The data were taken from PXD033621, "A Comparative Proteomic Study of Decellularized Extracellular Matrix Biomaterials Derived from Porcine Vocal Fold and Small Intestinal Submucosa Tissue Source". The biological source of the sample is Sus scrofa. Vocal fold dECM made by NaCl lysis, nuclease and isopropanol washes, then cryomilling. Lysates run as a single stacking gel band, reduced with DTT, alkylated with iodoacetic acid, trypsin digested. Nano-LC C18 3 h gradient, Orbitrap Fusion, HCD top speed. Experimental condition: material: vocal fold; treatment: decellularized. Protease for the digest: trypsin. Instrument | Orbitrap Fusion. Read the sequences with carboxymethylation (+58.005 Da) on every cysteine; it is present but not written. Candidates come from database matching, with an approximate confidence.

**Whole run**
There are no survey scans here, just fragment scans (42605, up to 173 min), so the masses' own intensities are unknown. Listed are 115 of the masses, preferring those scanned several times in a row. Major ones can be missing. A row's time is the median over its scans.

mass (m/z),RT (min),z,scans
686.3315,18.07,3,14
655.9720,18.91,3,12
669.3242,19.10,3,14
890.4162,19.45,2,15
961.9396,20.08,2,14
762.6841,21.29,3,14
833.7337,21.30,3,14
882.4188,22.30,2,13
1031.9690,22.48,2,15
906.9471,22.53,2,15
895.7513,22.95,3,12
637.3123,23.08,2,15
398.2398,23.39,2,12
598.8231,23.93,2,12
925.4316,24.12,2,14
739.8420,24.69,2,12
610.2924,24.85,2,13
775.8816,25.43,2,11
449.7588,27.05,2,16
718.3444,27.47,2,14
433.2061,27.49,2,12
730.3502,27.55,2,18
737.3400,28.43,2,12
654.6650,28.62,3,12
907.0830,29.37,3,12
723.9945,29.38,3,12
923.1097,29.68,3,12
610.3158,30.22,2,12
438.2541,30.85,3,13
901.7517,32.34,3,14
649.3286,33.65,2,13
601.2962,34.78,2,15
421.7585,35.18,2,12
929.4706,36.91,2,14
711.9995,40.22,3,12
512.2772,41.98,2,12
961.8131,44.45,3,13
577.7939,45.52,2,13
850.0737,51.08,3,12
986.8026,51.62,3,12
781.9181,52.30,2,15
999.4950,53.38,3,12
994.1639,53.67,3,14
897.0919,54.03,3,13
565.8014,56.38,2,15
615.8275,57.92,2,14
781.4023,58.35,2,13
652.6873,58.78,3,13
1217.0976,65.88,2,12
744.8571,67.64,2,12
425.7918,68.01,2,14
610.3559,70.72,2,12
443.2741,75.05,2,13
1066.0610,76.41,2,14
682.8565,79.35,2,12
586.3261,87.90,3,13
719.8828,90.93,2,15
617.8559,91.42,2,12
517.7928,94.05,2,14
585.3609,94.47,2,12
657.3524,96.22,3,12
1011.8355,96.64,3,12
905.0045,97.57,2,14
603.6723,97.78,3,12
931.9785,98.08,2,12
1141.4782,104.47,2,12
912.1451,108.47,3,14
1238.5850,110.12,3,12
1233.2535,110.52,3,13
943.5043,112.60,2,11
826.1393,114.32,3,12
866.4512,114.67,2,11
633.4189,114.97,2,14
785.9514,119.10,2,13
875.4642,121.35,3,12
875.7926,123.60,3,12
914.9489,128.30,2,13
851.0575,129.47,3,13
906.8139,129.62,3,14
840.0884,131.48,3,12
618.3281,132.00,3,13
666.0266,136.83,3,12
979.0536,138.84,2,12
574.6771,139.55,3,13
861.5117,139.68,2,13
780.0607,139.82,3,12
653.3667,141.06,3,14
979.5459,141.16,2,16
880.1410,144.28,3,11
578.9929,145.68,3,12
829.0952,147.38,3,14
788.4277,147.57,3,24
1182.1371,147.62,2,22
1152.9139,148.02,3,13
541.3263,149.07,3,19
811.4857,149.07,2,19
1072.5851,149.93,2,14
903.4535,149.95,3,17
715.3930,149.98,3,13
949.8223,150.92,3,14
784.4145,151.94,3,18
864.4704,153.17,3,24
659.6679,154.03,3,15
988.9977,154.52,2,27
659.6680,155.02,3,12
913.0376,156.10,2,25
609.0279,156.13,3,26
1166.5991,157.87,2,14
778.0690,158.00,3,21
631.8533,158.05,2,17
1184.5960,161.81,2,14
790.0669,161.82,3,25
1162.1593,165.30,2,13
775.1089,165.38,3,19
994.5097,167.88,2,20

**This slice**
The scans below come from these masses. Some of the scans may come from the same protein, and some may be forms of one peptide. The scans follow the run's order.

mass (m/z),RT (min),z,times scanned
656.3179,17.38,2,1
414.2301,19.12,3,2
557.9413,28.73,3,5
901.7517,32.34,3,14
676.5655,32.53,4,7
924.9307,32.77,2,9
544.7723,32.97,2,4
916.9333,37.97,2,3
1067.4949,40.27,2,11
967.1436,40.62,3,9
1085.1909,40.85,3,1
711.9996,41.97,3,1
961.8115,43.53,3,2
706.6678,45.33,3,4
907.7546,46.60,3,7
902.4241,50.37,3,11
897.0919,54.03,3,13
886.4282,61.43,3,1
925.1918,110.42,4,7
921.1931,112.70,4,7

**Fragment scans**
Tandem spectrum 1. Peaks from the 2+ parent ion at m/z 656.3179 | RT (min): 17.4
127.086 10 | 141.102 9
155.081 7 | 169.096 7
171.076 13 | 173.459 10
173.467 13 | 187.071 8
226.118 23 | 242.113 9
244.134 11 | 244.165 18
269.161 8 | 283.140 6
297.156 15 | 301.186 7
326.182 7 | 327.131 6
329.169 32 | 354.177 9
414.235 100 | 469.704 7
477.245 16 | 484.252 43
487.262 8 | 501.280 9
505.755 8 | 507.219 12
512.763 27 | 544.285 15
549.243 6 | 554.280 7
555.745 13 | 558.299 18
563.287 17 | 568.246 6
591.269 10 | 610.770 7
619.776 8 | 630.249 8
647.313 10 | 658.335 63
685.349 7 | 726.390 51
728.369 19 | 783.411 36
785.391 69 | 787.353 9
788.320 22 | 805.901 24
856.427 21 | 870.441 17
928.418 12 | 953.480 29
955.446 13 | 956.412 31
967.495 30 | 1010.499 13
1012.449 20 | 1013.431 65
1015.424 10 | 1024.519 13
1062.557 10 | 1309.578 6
Assignments: 501.280 y5, 558.299 y6 +G, 726.390 y8 +PA, 783.411 y9 +G, 870.441 y10 +S, 967.495 y11 +P, 484.252 y11^2, 1024.519 y12 +G, 512.763 y12^2, 563.287 y13^2 +T, 187.071 b2 +GE, 554.280 y13-18^2, 327.131 b4-18, 647.313 precursor-18^2, 226.118 internal GPA, 242.113 internal GPS, 283.140 internal GPAG
Peptide: GETGPSGPAGPTGAR, 0.99

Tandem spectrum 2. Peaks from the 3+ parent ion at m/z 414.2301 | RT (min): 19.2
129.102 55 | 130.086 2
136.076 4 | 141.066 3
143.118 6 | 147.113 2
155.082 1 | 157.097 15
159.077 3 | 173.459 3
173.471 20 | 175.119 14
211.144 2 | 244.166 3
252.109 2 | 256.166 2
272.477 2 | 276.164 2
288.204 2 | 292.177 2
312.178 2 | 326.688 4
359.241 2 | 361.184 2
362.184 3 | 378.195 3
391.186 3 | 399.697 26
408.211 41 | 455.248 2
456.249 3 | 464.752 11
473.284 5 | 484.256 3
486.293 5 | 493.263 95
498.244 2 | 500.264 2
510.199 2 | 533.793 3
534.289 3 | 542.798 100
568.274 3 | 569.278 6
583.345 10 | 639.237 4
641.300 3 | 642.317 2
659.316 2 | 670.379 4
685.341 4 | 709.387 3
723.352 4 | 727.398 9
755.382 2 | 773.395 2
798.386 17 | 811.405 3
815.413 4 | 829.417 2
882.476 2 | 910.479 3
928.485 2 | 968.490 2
Assignments: 175.119 y1 +R, 361.184 y3 +GE, 815.413 y7, 408.211 y7^2, 464.752 y8^2 +L, 493.263 y9^2 +G, 542.798 y10^2 +V, 157.097 b2 +GV, 256.166 b3 +V, 500.264 y4-17, 685.341 y6-17, 798.386 y7-17, 399.697 y7-17^2, 910.479 y8-18, 968.490 y9-17, 484.256 y9-18^2, 534.289 y10-17^2, 129.102 a2, 641.300 internal P[Oxidation]GQRGE
Peptide: GVVGLP[Oxidation]GQRGER, 0.75

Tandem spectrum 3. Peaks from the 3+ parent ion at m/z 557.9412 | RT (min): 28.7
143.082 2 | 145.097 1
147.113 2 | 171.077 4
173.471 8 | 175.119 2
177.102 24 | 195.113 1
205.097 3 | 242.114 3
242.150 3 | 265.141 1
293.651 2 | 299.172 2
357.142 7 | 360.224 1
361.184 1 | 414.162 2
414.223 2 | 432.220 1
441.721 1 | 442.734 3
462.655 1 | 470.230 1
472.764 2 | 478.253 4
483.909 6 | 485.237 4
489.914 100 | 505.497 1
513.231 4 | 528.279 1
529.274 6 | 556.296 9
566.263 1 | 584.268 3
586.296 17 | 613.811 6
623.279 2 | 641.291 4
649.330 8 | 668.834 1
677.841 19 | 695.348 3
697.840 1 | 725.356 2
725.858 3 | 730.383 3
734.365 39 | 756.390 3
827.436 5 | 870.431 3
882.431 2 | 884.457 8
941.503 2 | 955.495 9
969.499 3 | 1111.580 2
Assignments: 175.119 y1 +R, 361.184 y3 +GE, 432.220 y4 +A, 529.274 y5 +P, 265.141 y5^2, 586.296 y6 +G, 293.651 y6^2, 827.436 y8 +P[Oxidation]K, 414.223 y8^2, 884.457 y9 +G, 442.734 y9^2, 955.495 y10 +A, 478.253 y10^2, 1111.580 y12 +GV, 556.296 y12^2, 613.811 y13^2 +D, 649.330 y14^2 +A, 677.841 y15^2 +G, 734.365 y16^2 +P[Oxidation], 489.914 y16^3, 205.097 b2 +GF, 668.834 y15-18^2, 725.356 y16-18^2, 177.102 a2, 143.082 internal P[Oxidation]G-28, 171.077 internal P[Oxidation]G, 242.114 internal P[Oxidation]GA, 242.150 internal P[Oxidation]K, 299.172 internal GP[Oxidation]K, 357.142 internal P[Oxidation]GAD, 414.162 internal P[Oxidation]GADG, 513.231 internal P[Oxidation]GADGV, 725.858 y16-18^2 13C
Peptide: GFP[Oxidation]GADGVAGP[Oxidation]KGPAGER, 0.75

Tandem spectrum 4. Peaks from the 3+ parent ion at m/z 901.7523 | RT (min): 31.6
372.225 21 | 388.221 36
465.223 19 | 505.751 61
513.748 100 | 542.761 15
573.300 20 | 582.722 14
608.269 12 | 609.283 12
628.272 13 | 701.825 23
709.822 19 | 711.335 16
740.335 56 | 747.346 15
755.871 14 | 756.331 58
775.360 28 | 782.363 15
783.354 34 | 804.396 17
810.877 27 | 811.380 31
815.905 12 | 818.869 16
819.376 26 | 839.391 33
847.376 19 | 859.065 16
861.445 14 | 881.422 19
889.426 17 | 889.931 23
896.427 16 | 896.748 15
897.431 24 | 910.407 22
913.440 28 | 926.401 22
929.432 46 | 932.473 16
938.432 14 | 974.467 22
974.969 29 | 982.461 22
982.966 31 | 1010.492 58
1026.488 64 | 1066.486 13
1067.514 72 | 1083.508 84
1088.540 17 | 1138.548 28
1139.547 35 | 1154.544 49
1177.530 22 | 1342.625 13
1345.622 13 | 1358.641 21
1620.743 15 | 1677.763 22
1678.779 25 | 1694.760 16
Assignments: 388.221 y4, 573.300 y6 +GQ, 929.432 y10, 465.223 y10^2, 1026.488 y11 +P, 513.748 y11^2, 1083.508 y12 +G, 1154.544 y13 +A, 1358.641 y15 +GF, 897.431 y20^2, 974.467 y22^2 +PG, 859.065 y28^3, 756.331 b8, 910.407 b10 +PG, 1177.530 b13 +PP[Oxidation]G, 1345.622 b15 +PA, 701.825 b16^2 +G, 775.360 b17^2 +F, 1620.743 b18 +A, 810.877 b18^2, 1677.763 b19 +G, 839.391 b19^2, 1066.486 y12-17, 1678.779 y19-18, 609.283 b7-18, 628.272 internal P[Oxidation]GDRGE, 811.380 b18^2 13C, 974.969 y22^2 13C
Peptide: GAP[Oxidation]GDRGEPGPP[Oxidation]GPAGFAGPP[Oxidation]GADGQP[Oxidation]GAK, 0.20; or GAPGDRGEP[Oxidation]GPP[Oxidation]GPAGFAGPP[Oxidation]GADGQP[Oxidation]GAK, 0.10; or GAP[Oxidation]GDRGEP[Oxidation]GPPGPAGFAGPP[Oxidation]GADGQP[Oxidation]GAK, 0.05
The site of the modification is ambiguous.

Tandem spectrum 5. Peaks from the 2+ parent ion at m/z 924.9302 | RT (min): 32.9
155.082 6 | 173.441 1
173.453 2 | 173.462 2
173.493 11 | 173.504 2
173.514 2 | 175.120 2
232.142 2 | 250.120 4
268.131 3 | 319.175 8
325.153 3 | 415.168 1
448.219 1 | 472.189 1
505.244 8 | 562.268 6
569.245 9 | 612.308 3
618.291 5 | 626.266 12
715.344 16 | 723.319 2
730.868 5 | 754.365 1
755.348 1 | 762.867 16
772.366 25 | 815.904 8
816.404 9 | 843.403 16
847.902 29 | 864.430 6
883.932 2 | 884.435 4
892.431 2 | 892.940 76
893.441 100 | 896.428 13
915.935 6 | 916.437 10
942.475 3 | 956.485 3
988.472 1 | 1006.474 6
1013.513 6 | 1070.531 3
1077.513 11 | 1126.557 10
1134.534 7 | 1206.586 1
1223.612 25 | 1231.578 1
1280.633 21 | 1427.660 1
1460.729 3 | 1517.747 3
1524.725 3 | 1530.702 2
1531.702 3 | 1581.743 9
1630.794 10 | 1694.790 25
Assignments: 175.120 y1 +R, 232.142 y2 +G, 319.175 y3 +S, 448.219 y4 +E, 505.244 y5 +G, 618.291 y6 +P[Oxidation], 715.344 y7 +P, 772.366 y8 +G, 843.403 y9 +A, 956.485 y10 +L, 1013.513 y11 +G, 1126.557 y12 +P[Oxidation], 1223.612 y13 +P, 612.308 y13^2, 1280.633 y14 +G, 1427.660 y15 +M[Oxidation], 1524.725 y16 +P, 762.867 y16^2, 1581.743 y17 +G, 1694.790 y18 +P[Oxidation], 847.902 y18^2, 896.428 y19^2 +P, 155.082 b2 +GP, 268.131 b3 +P[Oxidation], 325.153 b4 +G, 569.245 b6 +PM[Oxidation], 626.266 b7 +G, 723.319 b8 +P, 1006.474 b11 +P[Oxidation]GL, 1077.513 b12 +A, 1134.534 b13 +G, 1231.578 b14 +P, 1530.702 b17 +P[Oxidation]GE, 1206.586 y13-17, 1460.729 y16-64, 730.868 y16-64^2, 1517.747 y17-64, 1630.794 y18-64, 815.904 y18-64^2, 864.430 y19-64^2, 250.120 b3-18, 562.268 b7-64, 942.475 b11-64, 988.472 b11-18, 1070.531 b13-64, 892.940 precursor-64^2, 915.935 precursor-18^2, 415.168 internal P[Oxidation]GPM[Oxidation], 472.189 internal P[Oxidation]GPM[Oxidation]G, 816.404 y18-64^2 13C, 893.441 precursor-64^2 13C, 916.437 precursor-18^2 13C, 1531.702 b17 13C
Peptide: GPP[Oxidation]GPM[Oxidation]GPP[Oxidation]GLAGPP[Oxidation]GESGR, 0.85

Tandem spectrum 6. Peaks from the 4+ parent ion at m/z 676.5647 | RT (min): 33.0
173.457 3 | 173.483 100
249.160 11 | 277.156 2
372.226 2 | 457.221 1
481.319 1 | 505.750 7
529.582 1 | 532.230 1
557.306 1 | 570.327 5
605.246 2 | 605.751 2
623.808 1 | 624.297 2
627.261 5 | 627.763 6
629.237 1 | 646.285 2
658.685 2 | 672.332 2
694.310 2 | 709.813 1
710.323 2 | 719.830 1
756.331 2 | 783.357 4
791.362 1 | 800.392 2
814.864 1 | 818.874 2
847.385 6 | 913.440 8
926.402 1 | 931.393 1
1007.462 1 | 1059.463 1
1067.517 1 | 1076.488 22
Assignments: 372.226 y4, 557.306 y6 +GQ, 672.332 y7 +D, 800.392 y9 +GA, 913.440 y10 +P[Oxidation], 457.221 y10^2, 505.750 y11^2 +P, 1067.517 y12 +G, 756.331 b8, 926.402 b10 +P[Oxidation]G, 709.813 b16^2, 783.357 b17^2 +F, 818.874 b18^2 +A, 847.385 b19^2 +G, 1007.462 b23-18^2
Peptide: GAP[Oxidation]GDRGEP[Oxidation]GPP[Oxidation]GPAGFAGPP[Oxidation]GADGQPGAK, 0.35

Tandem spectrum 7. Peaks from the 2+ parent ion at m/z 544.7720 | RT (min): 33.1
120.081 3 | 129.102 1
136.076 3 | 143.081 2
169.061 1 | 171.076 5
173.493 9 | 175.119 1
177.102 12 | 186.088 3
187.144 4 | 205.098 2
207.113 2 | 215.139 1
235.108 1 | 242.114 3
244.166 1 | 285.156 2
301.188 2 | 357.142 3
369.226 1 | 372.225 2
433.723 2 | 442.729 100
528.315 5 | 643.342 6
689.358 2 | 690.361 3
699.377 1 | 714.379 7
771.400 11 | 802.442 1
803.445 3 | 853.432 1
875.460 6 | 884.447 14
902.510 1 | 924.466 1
Assignments: 244.166 y2 +PK, 301.188 y3 +G, 372.225 y4 +A, 528.315 y6 +GV, 643.342 y7 +D, 714.379 y8 +A, 771.400 y9 +G, 884.447 y10 +P[Oxidation], 442.729 y10^2, 205.098 b2 +GF, 129.102 y1-18, 433.723 y10-18^2, 177.102 a2, 143.081 internal P[Oxidation]G-28, 171.076 internal P[Oxidation]G, 242.114 internal P[Oxidation]GA, 285.156 internal GVAG, 357.142 internal P[Oxidation]GAD, 120.081 imm F
Peptide: GFP[Oxidation]GADGVAGPK, 0.90

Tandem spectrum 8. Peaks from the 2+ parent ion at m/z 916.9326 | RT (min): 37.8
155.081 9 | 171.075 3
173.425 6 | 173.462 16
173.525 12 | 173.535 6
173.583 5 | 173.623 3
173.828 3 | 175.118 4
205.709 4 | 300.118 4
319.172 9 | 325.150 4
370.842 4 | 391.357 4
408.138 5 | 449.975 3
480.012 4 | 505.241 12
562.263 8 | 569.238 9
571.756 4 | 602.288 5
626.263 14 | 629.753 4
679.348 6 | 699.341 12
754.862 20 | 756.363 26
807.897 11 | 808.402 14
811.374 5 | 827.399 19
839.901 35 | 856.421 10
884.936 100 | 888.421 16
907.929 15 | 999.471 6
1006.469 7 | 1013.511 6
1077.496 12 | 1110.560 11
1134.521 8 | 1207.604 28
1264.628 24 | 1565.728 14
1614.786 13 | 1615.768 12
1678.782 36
Relative to scan 5, this peptide measures about 16.00 Da lighter. The peaks in common include that scan's b6, b7, b11, b12, b13, y1, y3 and y5. Shifted by that mass: that scan's y6 to 602.288, y7 to 699.341, y8 to 756.363, y9 to 827.399, y12 to 1110.560.
Assignments: 175.118 y1 +R, 319.172 y3 +SG, 505.241 y5 +GE, 602.288 y6 +P, 699.341 y7 +P, 756.363 y8 +G, 827.399 y9 +A, 1110.560 y12 +P[Oxidation]GL, 1207.604 y13 +P, 1264.628 y14 +G, 754.862 y16^2 +PM[Oxidation], 1565.728 y17 +G, 1678.782 y18 +P[Oxidation], 839.901 y18^2, 888.421 y19^2 +P, 155.081 b2 +GP, 325.150 b4 +P[Oxidation]G, 569.238 b6 +PM[Oxidation], 626.263 b7 +G, 1006.469 b11, 1077.496 b12 +A, 1134.521 b13 +G, 1614.786 y18-64, 807.897 y18-64^2, 856.421 y19-64^2, 562.263 b7-64, 1013.511 b12-64, 884.936 precursor-64^2, 907.929 precursor-18^2, 171.075 internal P[Oxidation]G, 808.402 y18-64^2 13C
Peptide: GPP[Oxidation]GPM[Oxidation]GPP[Oxidation]GLAGPPGESGR, 0.60; or GPP[Oxidation]GP[Oxidation]MGPP[Oxidation]GLAGPPGESGR, 0.15
The site of the modification is ambiguous.

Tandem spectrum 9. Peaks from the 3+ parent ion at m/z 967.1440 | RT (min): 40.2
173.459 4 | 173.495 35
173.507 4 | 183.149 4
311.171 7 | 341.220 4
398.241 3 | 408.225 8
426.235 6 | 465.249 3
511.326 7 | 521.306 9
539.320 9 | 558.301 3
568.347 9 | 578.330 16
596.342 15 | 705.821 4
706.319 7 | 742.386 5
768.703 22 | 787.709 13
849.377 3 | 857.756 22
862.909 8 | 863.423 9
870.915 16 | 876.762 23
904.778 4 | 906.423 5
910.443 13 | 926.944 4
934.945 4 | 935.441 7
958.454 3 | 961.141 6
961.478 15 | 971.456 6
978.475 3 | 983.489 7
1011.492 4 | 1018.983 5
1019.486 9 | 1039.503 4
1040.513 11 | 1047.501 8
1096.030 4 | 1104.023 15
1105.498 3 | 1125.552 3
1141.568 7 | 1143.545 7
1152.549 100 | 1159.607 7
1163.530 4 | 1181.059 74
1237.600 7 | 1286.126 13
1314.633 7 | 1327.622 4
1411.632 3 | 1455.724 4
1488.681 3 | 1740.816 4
Assignments: 558.301 y6, 742.386 y8 +P[Oxidation]A, 983.489 y11 +PSG, 1040.513 y12 +G, 1141.568 y13 +T, 1327.622 y15 +GE, 1455.724 y16 +K, 1740.816 y19 +P[Oxidation]GD, 870.915 y19^2, 906.423 y20^2 +A, 934.945 y21^2 +G, 1018.983 y23^2 +PA, 1047.501 y24^2 +G, 1104.023 y25^2 +P[Oxidation], 1152.549 y26^2 +P, 1181.059 y27^2 +G, 1237.600 y28^2 +I, 1286.126 y29^2 +P, 1314.633 y30^2 +G, 876.762 y30^3, 910.443 y31^3 +T, 426.235 b5, 539.320 b6 +I, 596.342 b7 +G, 1159.607 b14, 1143.545 y26-18^2, 311.171 b4-18, 408.225 b5-18, 521.306 b6-18, 578.330 b7-18, 398.241 a5, 511.326 a6, 568.347 a7, 961.141 precursor-18^3, 961.478 precursor-17^3, 935.441 y21^2 13C, 1019.486 y23^2 13C
Peptide: GLTGPIGPP[Oxidation]GPAGAP[Oxidation]GDKGETGPSGP[Oxidation]AGPTGAR, 0.70

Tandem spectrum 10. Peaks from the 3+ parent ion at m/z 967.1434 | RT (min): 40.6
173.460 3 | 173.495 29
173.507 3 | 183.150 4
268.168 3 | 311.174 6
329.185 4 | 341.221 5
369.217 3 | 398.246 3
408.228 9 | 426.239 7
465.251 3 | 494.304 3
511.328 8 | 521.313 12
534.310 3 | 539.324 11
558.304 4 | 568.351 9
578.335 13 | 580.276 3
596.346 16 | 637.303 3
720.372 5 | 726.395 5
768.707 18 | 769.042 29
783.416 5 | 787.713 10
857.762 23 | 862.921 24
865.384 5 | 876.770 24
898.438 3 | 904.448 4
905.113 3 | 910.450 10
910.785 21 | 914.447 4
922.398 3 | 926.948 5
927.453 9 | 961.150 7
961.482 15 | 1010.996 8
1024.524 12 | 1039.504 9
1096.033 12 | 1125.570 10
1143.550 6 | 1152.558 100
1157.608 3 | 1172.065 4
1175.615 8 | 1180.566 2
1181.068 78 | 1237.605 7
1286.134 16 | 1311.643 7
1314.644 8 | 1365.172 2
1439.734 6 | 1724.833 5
Relative to scan 1, this peptide measures about 1587.79 Da heavier. The peaks in common include that scan's y6, y8, y9 and y12.
Assignments: 558.304 y6, 726.395 y8 +PA, 783.416 y9 +G, 1024.524 y12 +GPS, 1125.570 y13 +T, 1311.643 y15 +GE, 1439.734 y16 +K, 720.372 y16^2, 1724.833 y19 +P[Oxidation]GD, 862.921 y19^2, 898.438 y20^2 +A, 926.948 y21^2 +G, 1010.996 y23^2 +PA, 1039.504 y24^2 +G, 1096.033 y25^2 +P[Oxidation], 1152.558 y26^2 +P[Oxidation], 1181.068 y27^2 +G, 1237.605 y28^2 +I, 1286.134 y29^2 +P, 1314.644 y30^2 +G, 876.770 y30^3, 1365.172 y31^2 +T, 910.450 y31^3, 329.185 b4, 426.239 b5 +P, 539.324 b6 +I, 596.346 b7 +G, 1175.615 b14, 1143.550 y26-18^2, 1172.065 y27-18^2, 311.174 b4-18, 408.228 b5-18, 521.313 b6-18, 578.335 b7-18, 1157.608 b14-18, 398.246 a5, 511.328 a6, 568.351 a7, 961.150 precursor-18^3, 961.482 precursor-17^3, 268.168 internal GPI, 369.217 internal LTGP, 910.785 y31^3 13C, 927.453 y21^2 13C
Peptide: GLTGPIGP[Oxidation]P[Oxidation]GPAGAP[Oxidation]GDKGETGPSGPAGPTGAR, 0.75

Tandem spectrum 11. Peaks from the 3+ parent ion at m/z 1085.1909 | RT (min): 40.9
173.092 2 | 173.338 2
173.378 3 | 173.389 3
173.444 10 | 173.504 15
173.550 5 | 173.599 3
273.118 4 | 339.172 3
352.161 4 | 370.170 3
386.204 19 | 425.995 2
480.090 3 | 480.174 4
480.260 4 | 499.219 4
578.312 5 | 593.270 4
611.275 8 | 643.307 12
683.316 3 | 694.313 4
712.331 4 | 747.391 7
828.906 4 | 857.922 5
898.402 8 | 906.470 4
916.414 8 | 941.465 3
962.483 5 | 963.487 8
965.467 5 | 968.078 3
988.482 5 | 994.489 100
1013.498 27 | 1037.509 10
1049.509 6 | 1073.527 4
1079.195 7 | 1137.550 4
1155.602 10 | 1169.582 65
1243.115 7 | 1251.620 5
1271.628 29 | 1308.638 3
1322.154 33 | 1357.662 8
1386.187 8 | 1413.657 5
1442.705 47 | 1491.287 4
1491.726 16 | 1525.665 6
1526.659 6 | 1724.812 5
Assignments: 906.470 y10, 963.487 y11 +G, 828.906 y19^2, 1013.498 y23^2, 1169.582 y27^2, 1243.115 y28^2 +F, 1271.628 y29^2 +G, 1322.154 y30^2 +T, 1357.662 y31^2 +A, 1386.187 y32^2 +G, 1442.705 y33^2 +P[Oxidation], 273.118 b4, 370.170 b5 +P, 611.275 b8 +P[Oxidation]GA, 712.331 b9 +T, 916.414 b11 +GF, 352.161 b5-18, 593.270 b8-18, 694.313 b9-18, 898.402 b11-18, 1137.550 b27-17^2, 1079.195 precursor-18^3, 173.092 internal AT
Peptide: GSAGPP[Oxidation]GATGFP[Oxidation]GAAGRVGP[Oxidation]PGPSGNAGPP[Oxidation]GPP[Oxidation]GPAGK, 0.15; or GSAGPP[Oxidation]GATGFP[Oxidation]GAAGRVGPP[Oxidation]GPSGNAGPPGP[Oxidation]P[Oxidation]GPAGK, 0.15
The site of the modification is ambiguous.

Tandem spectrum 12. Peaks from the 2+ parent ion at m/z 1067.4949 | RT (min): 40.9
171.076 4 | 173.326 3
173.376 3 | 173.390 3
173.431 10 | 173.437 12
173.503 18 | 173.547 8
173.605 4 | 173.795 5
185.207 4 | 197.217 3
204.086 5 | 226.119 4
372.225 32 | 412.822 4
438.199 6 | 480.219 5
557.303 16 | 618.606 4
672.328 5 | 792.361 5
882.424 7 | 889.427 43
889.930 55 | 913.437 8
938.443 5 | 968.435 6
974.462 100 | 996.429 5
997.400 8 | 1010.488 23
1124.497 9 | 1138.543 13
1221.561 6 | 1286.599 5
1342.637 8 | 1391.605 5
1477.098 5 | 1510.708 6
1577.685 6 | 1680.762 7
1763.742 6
Assignments: 372.225 y4, 557.303 y6 +GQ, 672.328 y7 +D, 913.437 y10 +P[Oxidation]GA, 1010.488 y11 +P, 1138.543 y13 +AG, 1342.637 y15 +GF, 1510.708 y17 +PA, 889.427 y20^2 +PP[Oxidation]G, 974.462 y22^2 +P[Oxidation]G, 792.361 b9, 996.429 b11 +GF, 1124.497 b13 +AG, 1221.561 b14 +P, 1391.605 b16 +P[Oxidation]G, 1577.685 b18 +AD, 171.076 internal P[Oxidation]G, 226.119 internal QP, 438.199 internal P[Oxidation]GPP[Oxidation]G, 889.930 y20^2 13C
Peptide: GEP[Oxidation]GPP[Oxidation]GPAGFAGPP[Oxidation]GADGQPGAK, 0.35

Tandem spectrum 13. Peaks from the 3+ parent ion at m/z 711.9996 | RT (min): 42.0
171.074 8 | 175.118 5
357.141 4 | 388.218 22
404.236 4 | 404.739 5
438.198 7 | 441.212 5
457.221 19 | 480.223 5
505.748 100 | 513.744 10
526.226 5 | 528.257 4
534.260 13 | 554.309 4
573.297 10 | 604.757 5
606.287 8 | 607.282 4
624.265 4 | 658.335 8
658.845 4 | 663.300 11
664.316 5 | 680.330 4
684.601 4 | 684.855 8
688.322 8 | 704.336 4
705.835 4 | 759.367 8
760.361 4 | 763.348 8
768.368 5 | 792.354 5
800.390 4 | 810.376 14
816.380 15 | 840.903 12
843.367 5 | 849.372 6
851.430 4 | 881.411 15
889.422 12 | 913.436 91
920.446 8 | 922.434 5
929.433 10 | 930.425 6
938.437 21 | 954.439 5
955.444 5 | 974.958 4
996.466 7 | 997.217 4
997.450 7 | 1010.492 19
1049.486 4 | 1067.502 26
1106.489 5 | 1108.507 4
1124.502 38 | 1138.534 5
Assignments: 388.218 y4, 573.297 y6 +GQ, 688.322 y7 +D, 759.367 y8 +A, 816.380 y9 +G, 913.436 y10 +P, 457.221 y10^2, 1010.492 y11 +P, 505.748 y11^2, 1067.502 y12 +G, 534.260 y12^2, 1138.534 y13 +A, 840.903 y19^2, 889.422 y20^2 +P, 357.141 b4, 624.265 b7 +PP[Oxidation]G, 792.354 b9 +PA, 849.372 b10 +G, 1124.502 b13 +FAG, 663.300 y15-17^2, 1049.486 b12-18, 1106.489 b13-18, 171.074 internal P[Oxidation]G, 438.198 internal P[Oxidation]GPP[Oxidation]G, 526.226 internal PGADGQ
Peptide: GEP[Oxidation]GPP[Oxidation]GPAGFAGPPGADGQP[Oxidation]GAK, 0.70

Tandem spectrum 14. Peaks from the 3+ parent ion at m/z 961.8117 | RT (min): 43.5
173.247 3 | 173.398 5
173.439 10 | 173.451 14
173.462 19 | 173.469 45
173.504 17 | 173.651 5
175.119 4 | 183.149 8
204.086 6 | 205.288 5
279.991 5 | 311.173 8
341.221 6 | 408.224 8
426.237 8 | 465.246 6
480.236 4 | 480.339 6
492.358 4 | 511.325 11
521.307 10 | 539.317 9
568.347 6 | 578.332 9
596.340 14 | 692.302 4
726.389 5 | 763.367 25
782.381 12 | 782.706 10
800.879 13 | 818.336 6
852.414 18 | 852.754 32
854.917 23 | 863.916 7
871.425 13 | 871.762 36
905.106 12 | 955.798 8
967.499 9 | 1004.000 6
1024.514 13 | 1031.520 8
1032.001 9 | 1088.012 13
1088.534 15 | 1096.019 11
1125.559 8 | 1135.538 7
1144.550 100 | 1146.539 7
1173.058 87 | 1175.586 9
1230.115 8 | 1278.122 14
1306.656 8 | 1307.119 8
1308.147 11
Assignments: 175.119 y1 +R, 726.389 y8, 967.499 y11 +PSG, 1024.514 y12 +G, 1125.559 y13 +T, 854.917 y19^2, 1096.019 y25^2, 1144.550 y26^2 +P, 1173.058 y27^2 +G, 1278.122 y29^2 +PI, 905.106 y31^3 +TG, 426.237 b5, 539.317 b6 +I, 596.340 b7 +G, 1135.538 y26-18^2, 311.173 b4-18, 408.224 b5-18, 521.307 b6-18, 578.332 b7-18, 871.425 b20-17^2, 511.325 a6, 568.347 a7, 955.798 precursor-18^3
Peptide: GLTGPIGPP[Oxidation]GP[Oxidation]AGAPGDKGETGPSGPAGPTGAR, 0.20; or GLTGPIGP[Oxidation]P[Oxidation]GPAGAPGDKGETGPSGPAGPTGAR, 0.15
The site of the modification is ambiguous.

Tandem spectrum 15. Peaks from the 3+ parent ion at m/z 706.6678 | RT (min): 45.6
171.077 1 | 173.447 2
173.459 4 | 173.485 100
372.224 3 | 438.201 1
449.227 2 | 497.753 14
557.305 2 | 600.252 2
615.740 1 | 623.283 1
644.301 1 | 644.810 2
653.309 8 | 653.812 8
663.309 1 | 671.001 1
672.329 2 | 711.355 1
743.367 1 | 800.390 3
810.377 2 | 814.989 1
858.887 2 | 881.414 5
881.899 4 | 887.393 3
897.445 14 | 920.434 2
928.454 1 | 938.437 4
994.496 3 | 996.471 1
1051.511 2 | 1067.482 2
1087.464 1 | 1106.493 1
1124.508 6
Assignments: 372.224 y4, 557.305 y6 +GQ, 672.329 y7 +D, 743.367 y8 +A, 800.390 y9 +G, 897.445 y10 +P, 449.227 y10^2, 994.496 y11 +P, 497.753 y11^2, 1051.511 y12 +G, 1067.482 b12, 1124.508 b13 +G, 1106.493 b13-18, 438.201 internal P[Oxidation]GPP[Oxidation]G
Peptide: GEP[Oxidation]GPP[Oxidation]GPAGFAGPPGADGQPGAK, 0.25; or GEPGPP[Oxidation]GP[Oxidation]AGFAGPPGADGQPGAK, 0.10
The site of the modification is ambiguous.

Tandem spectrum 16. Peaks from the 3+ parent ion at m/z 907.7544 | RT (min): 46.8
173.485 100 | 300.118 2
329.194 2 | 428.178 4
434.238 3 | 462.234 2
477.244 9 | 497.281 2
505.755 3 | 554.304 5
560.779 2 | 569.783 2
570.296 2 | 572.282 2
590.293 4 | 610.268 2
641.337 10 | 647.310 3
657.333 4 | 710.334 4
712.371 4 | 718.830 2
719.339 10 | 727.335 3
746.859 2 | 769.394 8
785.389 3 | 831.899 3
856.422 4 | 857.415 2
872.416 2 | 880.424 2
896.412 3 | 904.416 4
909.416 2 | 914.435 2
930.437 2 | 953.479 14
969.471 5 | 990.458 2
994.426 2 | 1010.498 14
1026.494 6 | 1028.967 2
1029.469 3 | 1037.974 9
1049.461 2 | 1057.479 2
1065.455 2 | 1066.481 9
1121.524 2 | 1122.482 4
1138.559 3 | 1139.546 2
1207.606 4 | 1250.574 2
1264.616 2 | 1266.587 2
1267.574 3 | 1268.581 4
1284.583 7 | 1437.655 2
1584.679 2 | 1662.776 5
Assignments: 329.194 y3 +GPR, 497.281 y5 +PA, 554.304 y6 +G, 641.337 y7 +S, 712.371 y8 +A, 769.394 y9 +G, 856.422 y10 +S, 953.479 y11 +P, 477.244 y11^2, 1010.498 y12 +G, 505.755 y12^2, 1138.559 y13 +Q, 569.783 y13^2, 719.339 y16^2 +P[Oxidation]GE, 904.416 y20^2, 1037.974 y23^2 +PP[Oxidation]G, 1066.481 y24^2 +G, 462.234 b5, 590.293 b6 +Q, 647.310 b7 +G, 857.415 b9 +PP[Oxidation], 914.435 b10 +G, 1284.583 b14, 1121.524 y13-17, 560.779 y13-18^2, 1250.574 y14-17, 710.334 y16-18^2, 1028.967 y23-18^2, 1029.469 y23-17^2, 1057.479 y24-18^2, 572.282 b6-18, 727.335 b8-17, 434.238 a5, 300.118 internal P[Oxidation]GE, 428.178 internal P[Oxidation]GEQ
Peptide: GFSGLQGPP[Oxidation]GP[Oxidation]P[Oxidation]GSP[Oxidation]GEQGPSGASGPAGPR, 0.70

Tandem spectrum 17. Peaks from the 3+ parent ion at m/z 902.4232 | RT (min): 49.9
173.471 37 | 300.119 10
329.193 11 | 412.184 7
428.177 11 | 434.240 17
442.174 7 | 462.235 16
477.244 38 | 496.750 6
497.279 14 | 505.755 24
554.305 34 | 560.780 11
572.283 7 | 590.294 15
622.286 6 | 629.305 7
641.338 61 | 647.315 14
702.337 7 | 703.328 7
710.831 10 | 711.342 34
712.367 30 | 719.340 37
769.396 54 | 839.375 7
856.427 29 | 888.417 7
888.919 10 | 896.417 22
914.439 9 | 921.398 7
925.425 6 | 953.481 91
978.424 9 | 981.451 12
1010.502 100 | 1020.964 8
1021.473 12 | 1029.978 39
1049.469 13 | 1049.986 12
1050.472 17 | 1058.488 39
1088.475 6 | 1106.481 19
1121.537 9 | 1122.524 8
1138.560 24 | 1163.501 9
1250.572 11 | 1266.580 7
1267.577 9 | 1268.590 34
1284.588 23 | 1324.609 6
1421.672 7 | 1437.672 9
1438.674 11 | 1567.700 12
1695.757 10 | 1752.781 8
Assignments: 329.193 y3 +GPR, 497.279 y5 +PA, 554.305 y6 +G, 641.338 y7 +S, 769.396 y9 +GA, 856.427 y10 +S, 953.481 y11 +P, 477.244 y11^2, 1010.502 y12 +G, 505.755 y12^2, 1138.560 y13 +Q, 1437.672 y16 +P[Oxidation]GE, 719.340 y16^2, 896.417 y20^2, 981.451 y22^2 +P[Oxidation]G, 1029.978 y23^2 +P, 1058.488 y24^2 +G, 1122.524 y25^2 +Q, 462.235 b5, 590.294 b6 +Q, 647.315 b7 +G, 914.439 b10 +PP[Oxidation]G, 1268.590 b14, 1567.700 b17 +P[Oxidation]GE, 1695.757 b18 +Q, 1752.781 b19 +G, 496.750 y12-18^2, 1121.537 y13-17, 560.780 y13-18^2, 710.831 y16-17^2, 839.375 y19-17^2, 1020.964 y23-18^2, 1021.473 y23-17^2, 572.283 b6-18, 629.305 b7-18, 1250.572 b14-18, 434.240 a5, 300.119 internal P[Oxidation]GE, 412.184 internal EQGP, 428.177 internal P[Oxidation]GEQ, 1438.674 y16 13C
Peptide: GFSGLQGPP[Oxidation]GPP[Oxidation]GSP[Oxidation]GEQGPSGASGPAGPR, 0.65

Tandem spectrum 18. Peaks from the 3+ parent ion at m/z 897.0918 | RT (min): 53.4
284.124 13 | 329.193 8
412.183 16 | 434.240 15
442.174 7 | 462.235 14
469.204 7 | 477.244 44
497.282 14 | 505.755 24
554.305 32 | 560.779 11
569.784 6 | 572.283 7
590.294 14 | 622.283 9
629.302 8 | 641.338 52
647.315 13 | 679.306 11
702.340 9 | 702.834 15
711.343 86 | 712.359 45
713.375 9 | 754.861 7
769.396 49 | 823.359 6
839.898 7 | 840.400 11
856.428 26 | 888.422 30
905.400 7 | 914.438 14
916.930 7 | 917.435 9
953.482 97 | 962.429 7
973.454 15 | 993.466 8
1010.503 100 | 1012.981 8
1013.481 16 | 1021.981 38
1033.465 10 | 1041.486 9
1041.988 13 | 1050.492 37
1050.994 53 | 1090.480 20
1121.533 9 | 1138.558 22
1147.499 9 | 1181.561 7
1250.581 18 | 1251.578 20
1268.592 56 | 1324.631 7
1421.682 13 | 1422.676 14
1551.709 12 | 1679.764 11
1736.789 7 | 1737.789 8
Assignments: 329.193 y3 +GPR, 497.282 y5 +PA, 554.305 y6 +G, 641.338 y7 +S, 769.396 y9 +GA, 856.428 y10 +S, 953.482 y11 +P, 477.244 y11^2, 1010.503 y12 +G, 505.755 y12^2, 1138.558 y13 +Q, 569.784 y13^2, 1324.631 y15 +GE, 1421.682 y16 +P, 711.343 y16^2, 754.861 y17^2 +S, 839.898 y19^2 +P[Oxidation]G, 888.422 y20^2 +P, 916.930 y21^2 +G, 973.454 y22^2 +P[Oxidation], 1021.981 y23^2 +P, 1050.492 y24^2 +G, 462.235 b5, 590.294 b6 +Q, 647.315 b7 +G, 914.438 b10 +PP[Oxidation]G, 1181.561 b13 +PP[Oxidation]G, 1268.592 b14 +S, 1422.676 b16 +PG, 1551.709 b17 +E, 1679.764 b18 +Q, 1736.789 b19 +G, 1121.533 y13-17, 560.779 y13-18^2, 702.340 y16-18^2, 702.834 y16-17^2, 1012.981 y23-18^2, 1041.486 y24-18^2, 1041.988 y24-17^2, 572.283 b6-18, 629.302 b7-18, 1250.581 b14-18, 434.240 a5, 284.124 internal PGE, 412.183 internal PGEQ, 469.204 internal PGEQG, 840.400 y19^2 13C, 917.435 y21^2 13C, 1013.481 y23-18^2 13C, 1050.994 y24^2 13C, 1251.578 b14-18 13C, 1737.789 b19 13C
Peptide: GFSGLQGPP[Oxidation]GPP[Oxidation]GSPGEQGPSGASGPAGPR, 0.70

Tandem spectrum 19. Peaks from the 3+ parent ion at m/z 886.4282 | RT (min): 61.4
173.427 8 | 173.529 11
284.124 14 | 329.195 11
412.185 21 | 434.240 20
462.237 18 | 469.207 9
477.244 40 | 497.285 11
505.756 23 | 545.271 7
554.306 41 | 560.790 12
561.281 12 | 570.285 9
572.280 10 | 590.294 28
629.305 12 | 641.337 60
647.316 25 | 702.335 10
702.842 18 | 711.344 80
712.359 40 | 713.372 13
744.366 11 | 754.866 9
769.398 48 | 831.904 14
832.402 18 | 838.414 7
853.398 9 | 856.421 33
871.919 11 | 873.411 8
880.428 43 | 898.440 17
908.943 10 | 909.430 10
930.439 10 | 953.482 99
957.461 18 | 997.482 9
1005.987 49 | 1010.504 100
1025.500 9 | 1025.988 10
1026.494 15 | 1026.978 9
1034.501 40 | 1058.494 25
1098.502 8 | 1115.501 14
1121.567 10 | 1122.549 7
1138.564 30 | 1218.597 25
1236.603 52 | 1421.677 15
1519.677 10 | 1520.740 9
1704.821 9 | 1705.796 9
Assignments: 329.195 y3 +GPR, 497.285 y5 +PA, 554.306 y6 +G, 641.337 y7 +S, 769.398 y9 +GA, 856.421 y10 +S, 953.482 y11 +P, 477.244 y11^2, 1010.504 y12 +G, 505.756 y12^2, 1138.564 y13 +Q, 1421.677 y16 +PGE, 711.344 y16^2, 754.866 y17^2 +S, 831.904 y19^2 +PG, 880.428 y20^2 +P, 908.943 y21^2 +G, 957.461 y22^2 +P, 1005.987 y23^2 +P, 1034.501 y24^2 +G, 462.237 b5, 590.294 b6 +Q, 647.316 b7 +G, 744.366 b8 +P, 898.440 b10 +PG, 1236.603 b14, 1704.821 b19, 838.414 y10-18, 702.335 y16-18^2, 871.919 y20-17^2, 997.482 y23-17^2, 1025.500 y24-18^2, 1025.988 y24-17^2, 572.280 b6-18, 629.305 b7-18, 1218.597 b14-18, 434.240 a5, 284.124 internal PGE, 412.185 internal PGEQ, 469.207 internal PGEQG, 832.402 y19^2 13C, 1026.494 y24-17^2 13C
Peptide: GFSGLQGPPGPPGSPGEQGPSGASGPAGPR, 0.99

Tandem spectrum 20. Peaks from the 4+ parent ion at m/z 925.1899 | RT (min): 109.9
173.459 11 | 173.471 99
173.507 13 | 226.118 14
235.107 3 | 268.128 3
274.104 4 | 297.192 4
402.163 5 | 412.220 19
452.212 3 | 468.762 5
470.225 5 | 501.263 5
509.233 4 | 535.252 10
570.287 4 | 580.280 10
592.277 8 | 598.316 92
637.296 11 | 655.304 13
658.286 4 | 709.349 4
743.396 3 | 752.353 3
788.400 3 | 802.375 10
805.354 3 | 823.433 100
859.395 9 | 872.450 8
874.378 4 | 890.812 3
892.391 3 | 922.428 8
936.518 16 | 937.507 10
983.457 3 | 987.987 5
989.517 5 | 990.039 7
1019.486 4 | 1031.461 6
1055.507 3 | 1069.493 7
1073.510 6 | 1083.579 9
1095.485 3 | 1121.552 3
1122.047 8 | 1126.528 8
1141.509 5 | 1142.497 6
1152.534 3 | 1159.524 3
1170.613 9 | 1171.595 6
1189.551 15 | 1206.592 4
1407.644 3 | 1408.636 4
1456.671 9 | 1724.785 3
Assignments: 501.263 y4, 598.316 y5 +P, 823.433 y7 +PQ, 412.220 y7^2, 936.518 y8 +L, 468.762 y8^2, 1083.579 y9 +F, 1170.613 y10 +S, 987.987 y18^2, 1121.552 y21^2 +PP[Oxidation]G, 1206.592 y23^2 +P[Oxidation]G, 274.104 b3 +TGD, 402.163 b5 +AG, 655.304 b8 +PVG, 752.353 b9 +P, 922.428 b11 +P[Oxidation]G, 1019.486 b12 +P, 1189.551 b14 +P[Oxidation]G, 1456.671 b17 +PP[Oxidation]G, 709.349 y6-17, 580.280 b7-18, 637.296 b8-18, 226.118 internal PQ, 235.107 internal FS, 268.128 internal GPP[Oxidation], 452.212 internal PPQE, 509.233 internal P[Oxidation]GPPSG, 535.252 internal PP[Oxidation]GPP[Oxidation]G
Peptide: TGDAGPVGPP[Oxidation]GPP[Oxidation]GPP[Oxidation]GPP[Oxidation]GPPSGGFDFSFLPQPPQEK, 0.35

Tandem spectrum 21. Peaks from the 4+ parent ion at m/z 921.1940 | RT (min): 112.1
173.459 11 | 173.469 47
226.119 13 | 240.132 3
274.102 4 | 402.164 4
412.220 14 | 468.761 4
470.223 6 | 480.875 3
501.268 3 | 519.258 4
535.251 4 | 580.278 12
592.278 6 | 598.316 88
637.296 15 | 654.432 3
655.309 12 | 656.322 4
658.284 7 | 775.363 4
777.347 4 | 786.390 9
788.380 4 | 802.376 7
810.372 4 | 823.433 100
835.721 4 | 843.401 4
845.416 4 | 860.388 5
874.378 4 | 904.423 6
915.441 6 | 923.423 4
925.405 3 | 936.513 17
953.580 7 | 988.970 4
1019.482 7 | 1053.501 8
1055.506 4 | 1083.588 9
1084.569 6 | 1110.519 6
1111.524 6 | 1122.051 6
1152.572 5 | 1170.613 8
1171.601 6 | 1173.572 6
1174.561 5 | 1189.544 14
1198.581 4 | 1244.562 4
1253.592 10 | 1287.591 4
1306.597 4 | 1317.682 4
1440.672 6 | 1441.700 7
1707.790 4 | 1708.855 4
Assignments: 501.268 y4, 598.316 y5 +P, 823.433 y7 +PQ, 412.220 y7^2, 936.513 y8 +L, 468.761 y8^2, 1083.588 y9 +F, 1170.613 y10 +S, 1317.682 y11 +F, 1198.581 y23^2, 274.102 b3 +TGD, 402.164 b5 +AG, 655.309 b8 +PVG, 1019.482 b12, 1189.544 b14 +P[Oxidation]G, 1440.672 b17 +PPG, 1707.790 b20 +P[Oxidation]PG, 580.278 b7-18, 637.296 b8-18, 904.423 b11-18, 226.119 internal PQ, 519.258 internal PP[Oxidation]GPPG, 535.251 internal PP[Oxidation]GPP[Oxidation]G
Peptide: TGDAGPVGPP[Oxidation]GPP[Oxidation]GPPGP[Oxidation]PGPPSGGFDFSFLPQPPQEK, 0.15; or TGDAGPVGP[Oxidation]PGPP[Oxidation]GPPGPP[Oxidation]GPPSGGFDFSFLPQPPQEK, 0.15
The site of the modification is ambiguous.

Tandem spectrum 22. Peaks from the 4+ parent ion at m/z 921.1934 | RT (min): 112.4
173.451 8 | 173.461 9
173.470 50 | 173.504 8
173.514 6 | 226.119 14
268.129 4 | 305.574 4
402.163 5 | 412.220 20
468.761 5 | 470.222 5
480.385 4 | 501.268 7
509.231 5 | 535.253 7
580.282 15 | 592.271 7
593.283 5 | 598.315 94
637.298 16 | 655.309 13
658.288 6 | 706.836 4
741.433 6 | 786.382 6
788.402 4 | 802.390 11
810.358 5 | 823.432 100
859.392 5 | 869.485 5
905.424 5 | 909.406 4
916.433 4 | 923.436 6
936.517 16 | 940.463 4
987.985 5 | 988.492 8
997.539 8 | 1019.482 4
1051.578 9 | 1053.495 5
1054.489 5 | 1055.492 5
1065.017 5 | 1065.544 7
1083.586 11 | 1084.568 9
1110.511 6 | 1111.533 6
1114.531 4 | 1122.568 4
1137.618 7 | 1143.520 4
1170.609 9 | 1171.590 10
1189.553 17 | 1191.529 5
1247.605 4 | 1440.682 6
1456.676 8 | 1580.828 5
Assignments: 501.268 y4, 598.315 y5 +P, 823.432 y7 +PQ, 412.220 y7^2, 936.517 y8 +L, 468.761 y8^2, 1083.586 y9 +F, 1170.609 y10 +S, 987.985 y18^2, 1065.017 y20^2 +PG, 402.163 b5, 655.309 b8 +PVG, 1019.482 b12, 1189.553 b14 +P[Oxidation]G, 1456.676 b17 +PP[Oxidation]G, 637.298 b8-18, 226.119 internal PQ, 268.129 internal GPP[Oxidation], 535.253 internal PP[Oxidation]GPP[Oxidation]G, 988.492 y18^2 13C
Peptide: TGDAGPVGPP[Oxidation]GPP[Oxidation]GPP[Oxidation]GPPGPPSGGFDFSFLPQPPQEK, 0.30; or TGDAGPVGPP[Oxidation]GPP[Oxidation]GPPGPP[Oxidation]GPPSGGFDFSFLPQPPQEK, 0.05
The site of the modification is ambiguous.

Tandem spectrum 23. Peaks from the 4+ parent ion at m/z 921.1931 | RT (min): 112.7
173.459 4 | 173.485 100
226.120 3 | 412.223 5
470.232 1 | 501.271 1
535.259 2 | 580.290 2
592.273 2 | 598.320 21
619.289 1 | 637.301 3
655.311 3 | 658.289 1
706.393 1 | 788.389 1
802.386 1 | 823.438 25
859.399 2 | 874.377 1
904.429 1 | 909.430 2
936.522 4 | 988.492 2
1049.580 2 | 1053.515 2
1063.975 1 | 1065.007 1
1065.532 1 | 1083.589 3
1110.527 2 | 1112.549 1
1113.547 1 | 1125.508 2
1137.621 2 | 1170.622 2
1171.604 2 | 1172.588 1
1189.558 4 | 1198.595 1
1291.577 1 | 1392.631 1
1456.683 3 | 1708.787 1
Assignments: 501.271 y4, 598.320 y5 +P, 823.438 y7 +PQ, 412.223 y7^2, 936.522 y8 +L, 1083.589 y9 +F, 1170.622 y10 +S, 1113.547 y21^2, 1198.595 y23^2 +P[Oxidation]G, 655.311 b8, 1189.558 b14, 1456.683 b17 +PP[Oxidation]G, 637.301 b8-18, 904.429 b11-18, 226.120 internal AGP, 535.259 internal PP[Oxidation]GPP[Oxidation]G
Peptide: TGDAGPVGPP[Oxidation]GPP[Oxidation]GPP[Oxidation]GPPGPPSGGFDFSFLPQPPQEK, 0.35

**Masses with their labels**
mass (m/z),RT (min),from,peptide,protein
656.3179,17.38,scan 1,GETGPSGPAGPTGAR,COL1A1
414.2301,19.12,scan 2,GVVGLP[Oxidation]GQRGER (uncertain),"COL1A1, if the peptide is right"
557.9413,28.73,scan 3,GFP[Oxidation]GADGVAGP[Oxidation]KGPAGER (uncertain),"COL1A1, if the peptide is right"
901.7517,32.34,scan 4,GAP[Oxidation]GDRGEPGPP[Oxidation]GPAGFAGPP[Oxidation]GADGQP[Oxidation]GAK (only a guess),"COL1A1, if the peptide is right"
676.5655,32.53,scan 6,GAP[Oxidation]GDRGEP[Oxidation]GPP[Oxidation]GPAGFAGPP[Oxidation]GADGQPGAK (only a guess),"COL1A1, if the peptide is right"
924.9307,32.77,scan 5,GPP[Oxidation]GPM[Oxidation]GPP[Oxidation]GLAGPP[Oxidation]GESGR,COL1A1
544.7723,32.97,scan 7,GFP[Oxidation]GADGVAGPK,COL1A1
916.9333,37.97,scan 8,GPP[Oxidation]GPM[Oxidation]GPP[Oxidation]GLAGPPGESGR (uncertain),"COL1A1, if the peptide is right"
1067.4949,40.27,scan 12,GEP[Oxidation]GPP[Oxidation]GPAGFAGPP[Oxidation]GADGQPGAK (only a guess),"COL1A1, if the peptide is right"
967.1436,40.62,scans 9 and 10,GLTGPIGP[Oxidation]P[Oxidation]GPAGAP[Oxidation]GDKGETGPSGPAGPTGAR (uncertain),"COL1A1, if the peptide is right"
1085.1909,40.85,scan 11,GSAGPP[Oxidation]GATGFP[Oxidation]GAAGRVGP[Oxidation]PGPSGNAGPP[Oxidation]GPP[Oxidation]GPAGK (only a guess),"COL1A1, if the peptide is right"
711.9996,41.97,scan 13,GEP[Oxidation]GPP[Oxidation]GPAGFAGPPGADGQP[Oxidation]GAK (uncertain),"COL1A1, if the peptide is right"
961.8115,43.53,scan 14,GLTGPIGPP[Oxidation]GP[Oxidation]AGAPGDKGETGPSGPAGPTGAR (only a guess),"COL1A1, if the peptide is right"
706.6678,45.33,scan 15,GEP[Oxidation]GPP[Oxidation]GPAGFAGPPGADGQPGAK (only a guess),"COL1A1, if the peptide is right"
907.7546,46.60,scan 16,GFSGLQGPP[Oxidation]GP[Oxidation]P[Oxidation]GSP[Oxidation]GEQGPSGASGPAGPR (uncertain),"COL1A1, if the peptide is right"
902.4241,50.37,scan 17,GFSGLQGPP[Oxidation]GPP[Oxidation]GSP[Oxidation]GEQGPSGASGPAGPR (uncertain),"COL1A1, if the peptide is right"
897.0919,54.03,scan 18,GFSGLQGPP[Oxidation]GPP[Oxidation]GSPGEQGPSGASGPAGPR (uncertain),"COL1A1, if the peptide is right"
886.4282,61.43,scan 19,GFSGLQGPPGPPGSPGEQGPSGASGPAGPR,COL1A1
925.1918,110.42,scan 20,TGDAGPVGPP[Oxidation]GPP[Oxidation]GPP[Oxidation]GPP[Oxidation]GPPSGGFDFSFLPQPPQEK (only a guess),"COL1A1, if the peptide is right"
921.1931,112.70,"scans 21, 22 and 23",TGDAGPVGPP[Oxidation]GPP[Oxidation]GPP[Oxidation]GPPGPPSGGFDFSFLPQPPQEK (only a guess),"COL1A1, if the peptide is right"

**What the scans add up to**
- Scans 1, 5, 7 and 19: 4 peptides of Collagen type I alpha 1 chain (COL1A1, A0A8D1NJM6). These scans cover residues 496-507, 784-798, 997-1016 and 1114-1143 of its 1486 residues. Scans 2, 3, 4, 6, 8, 9, 10, 11, 12, 13, 14, 15, 16, 17, 18, 20, 21, 22 and 23 may belong here too.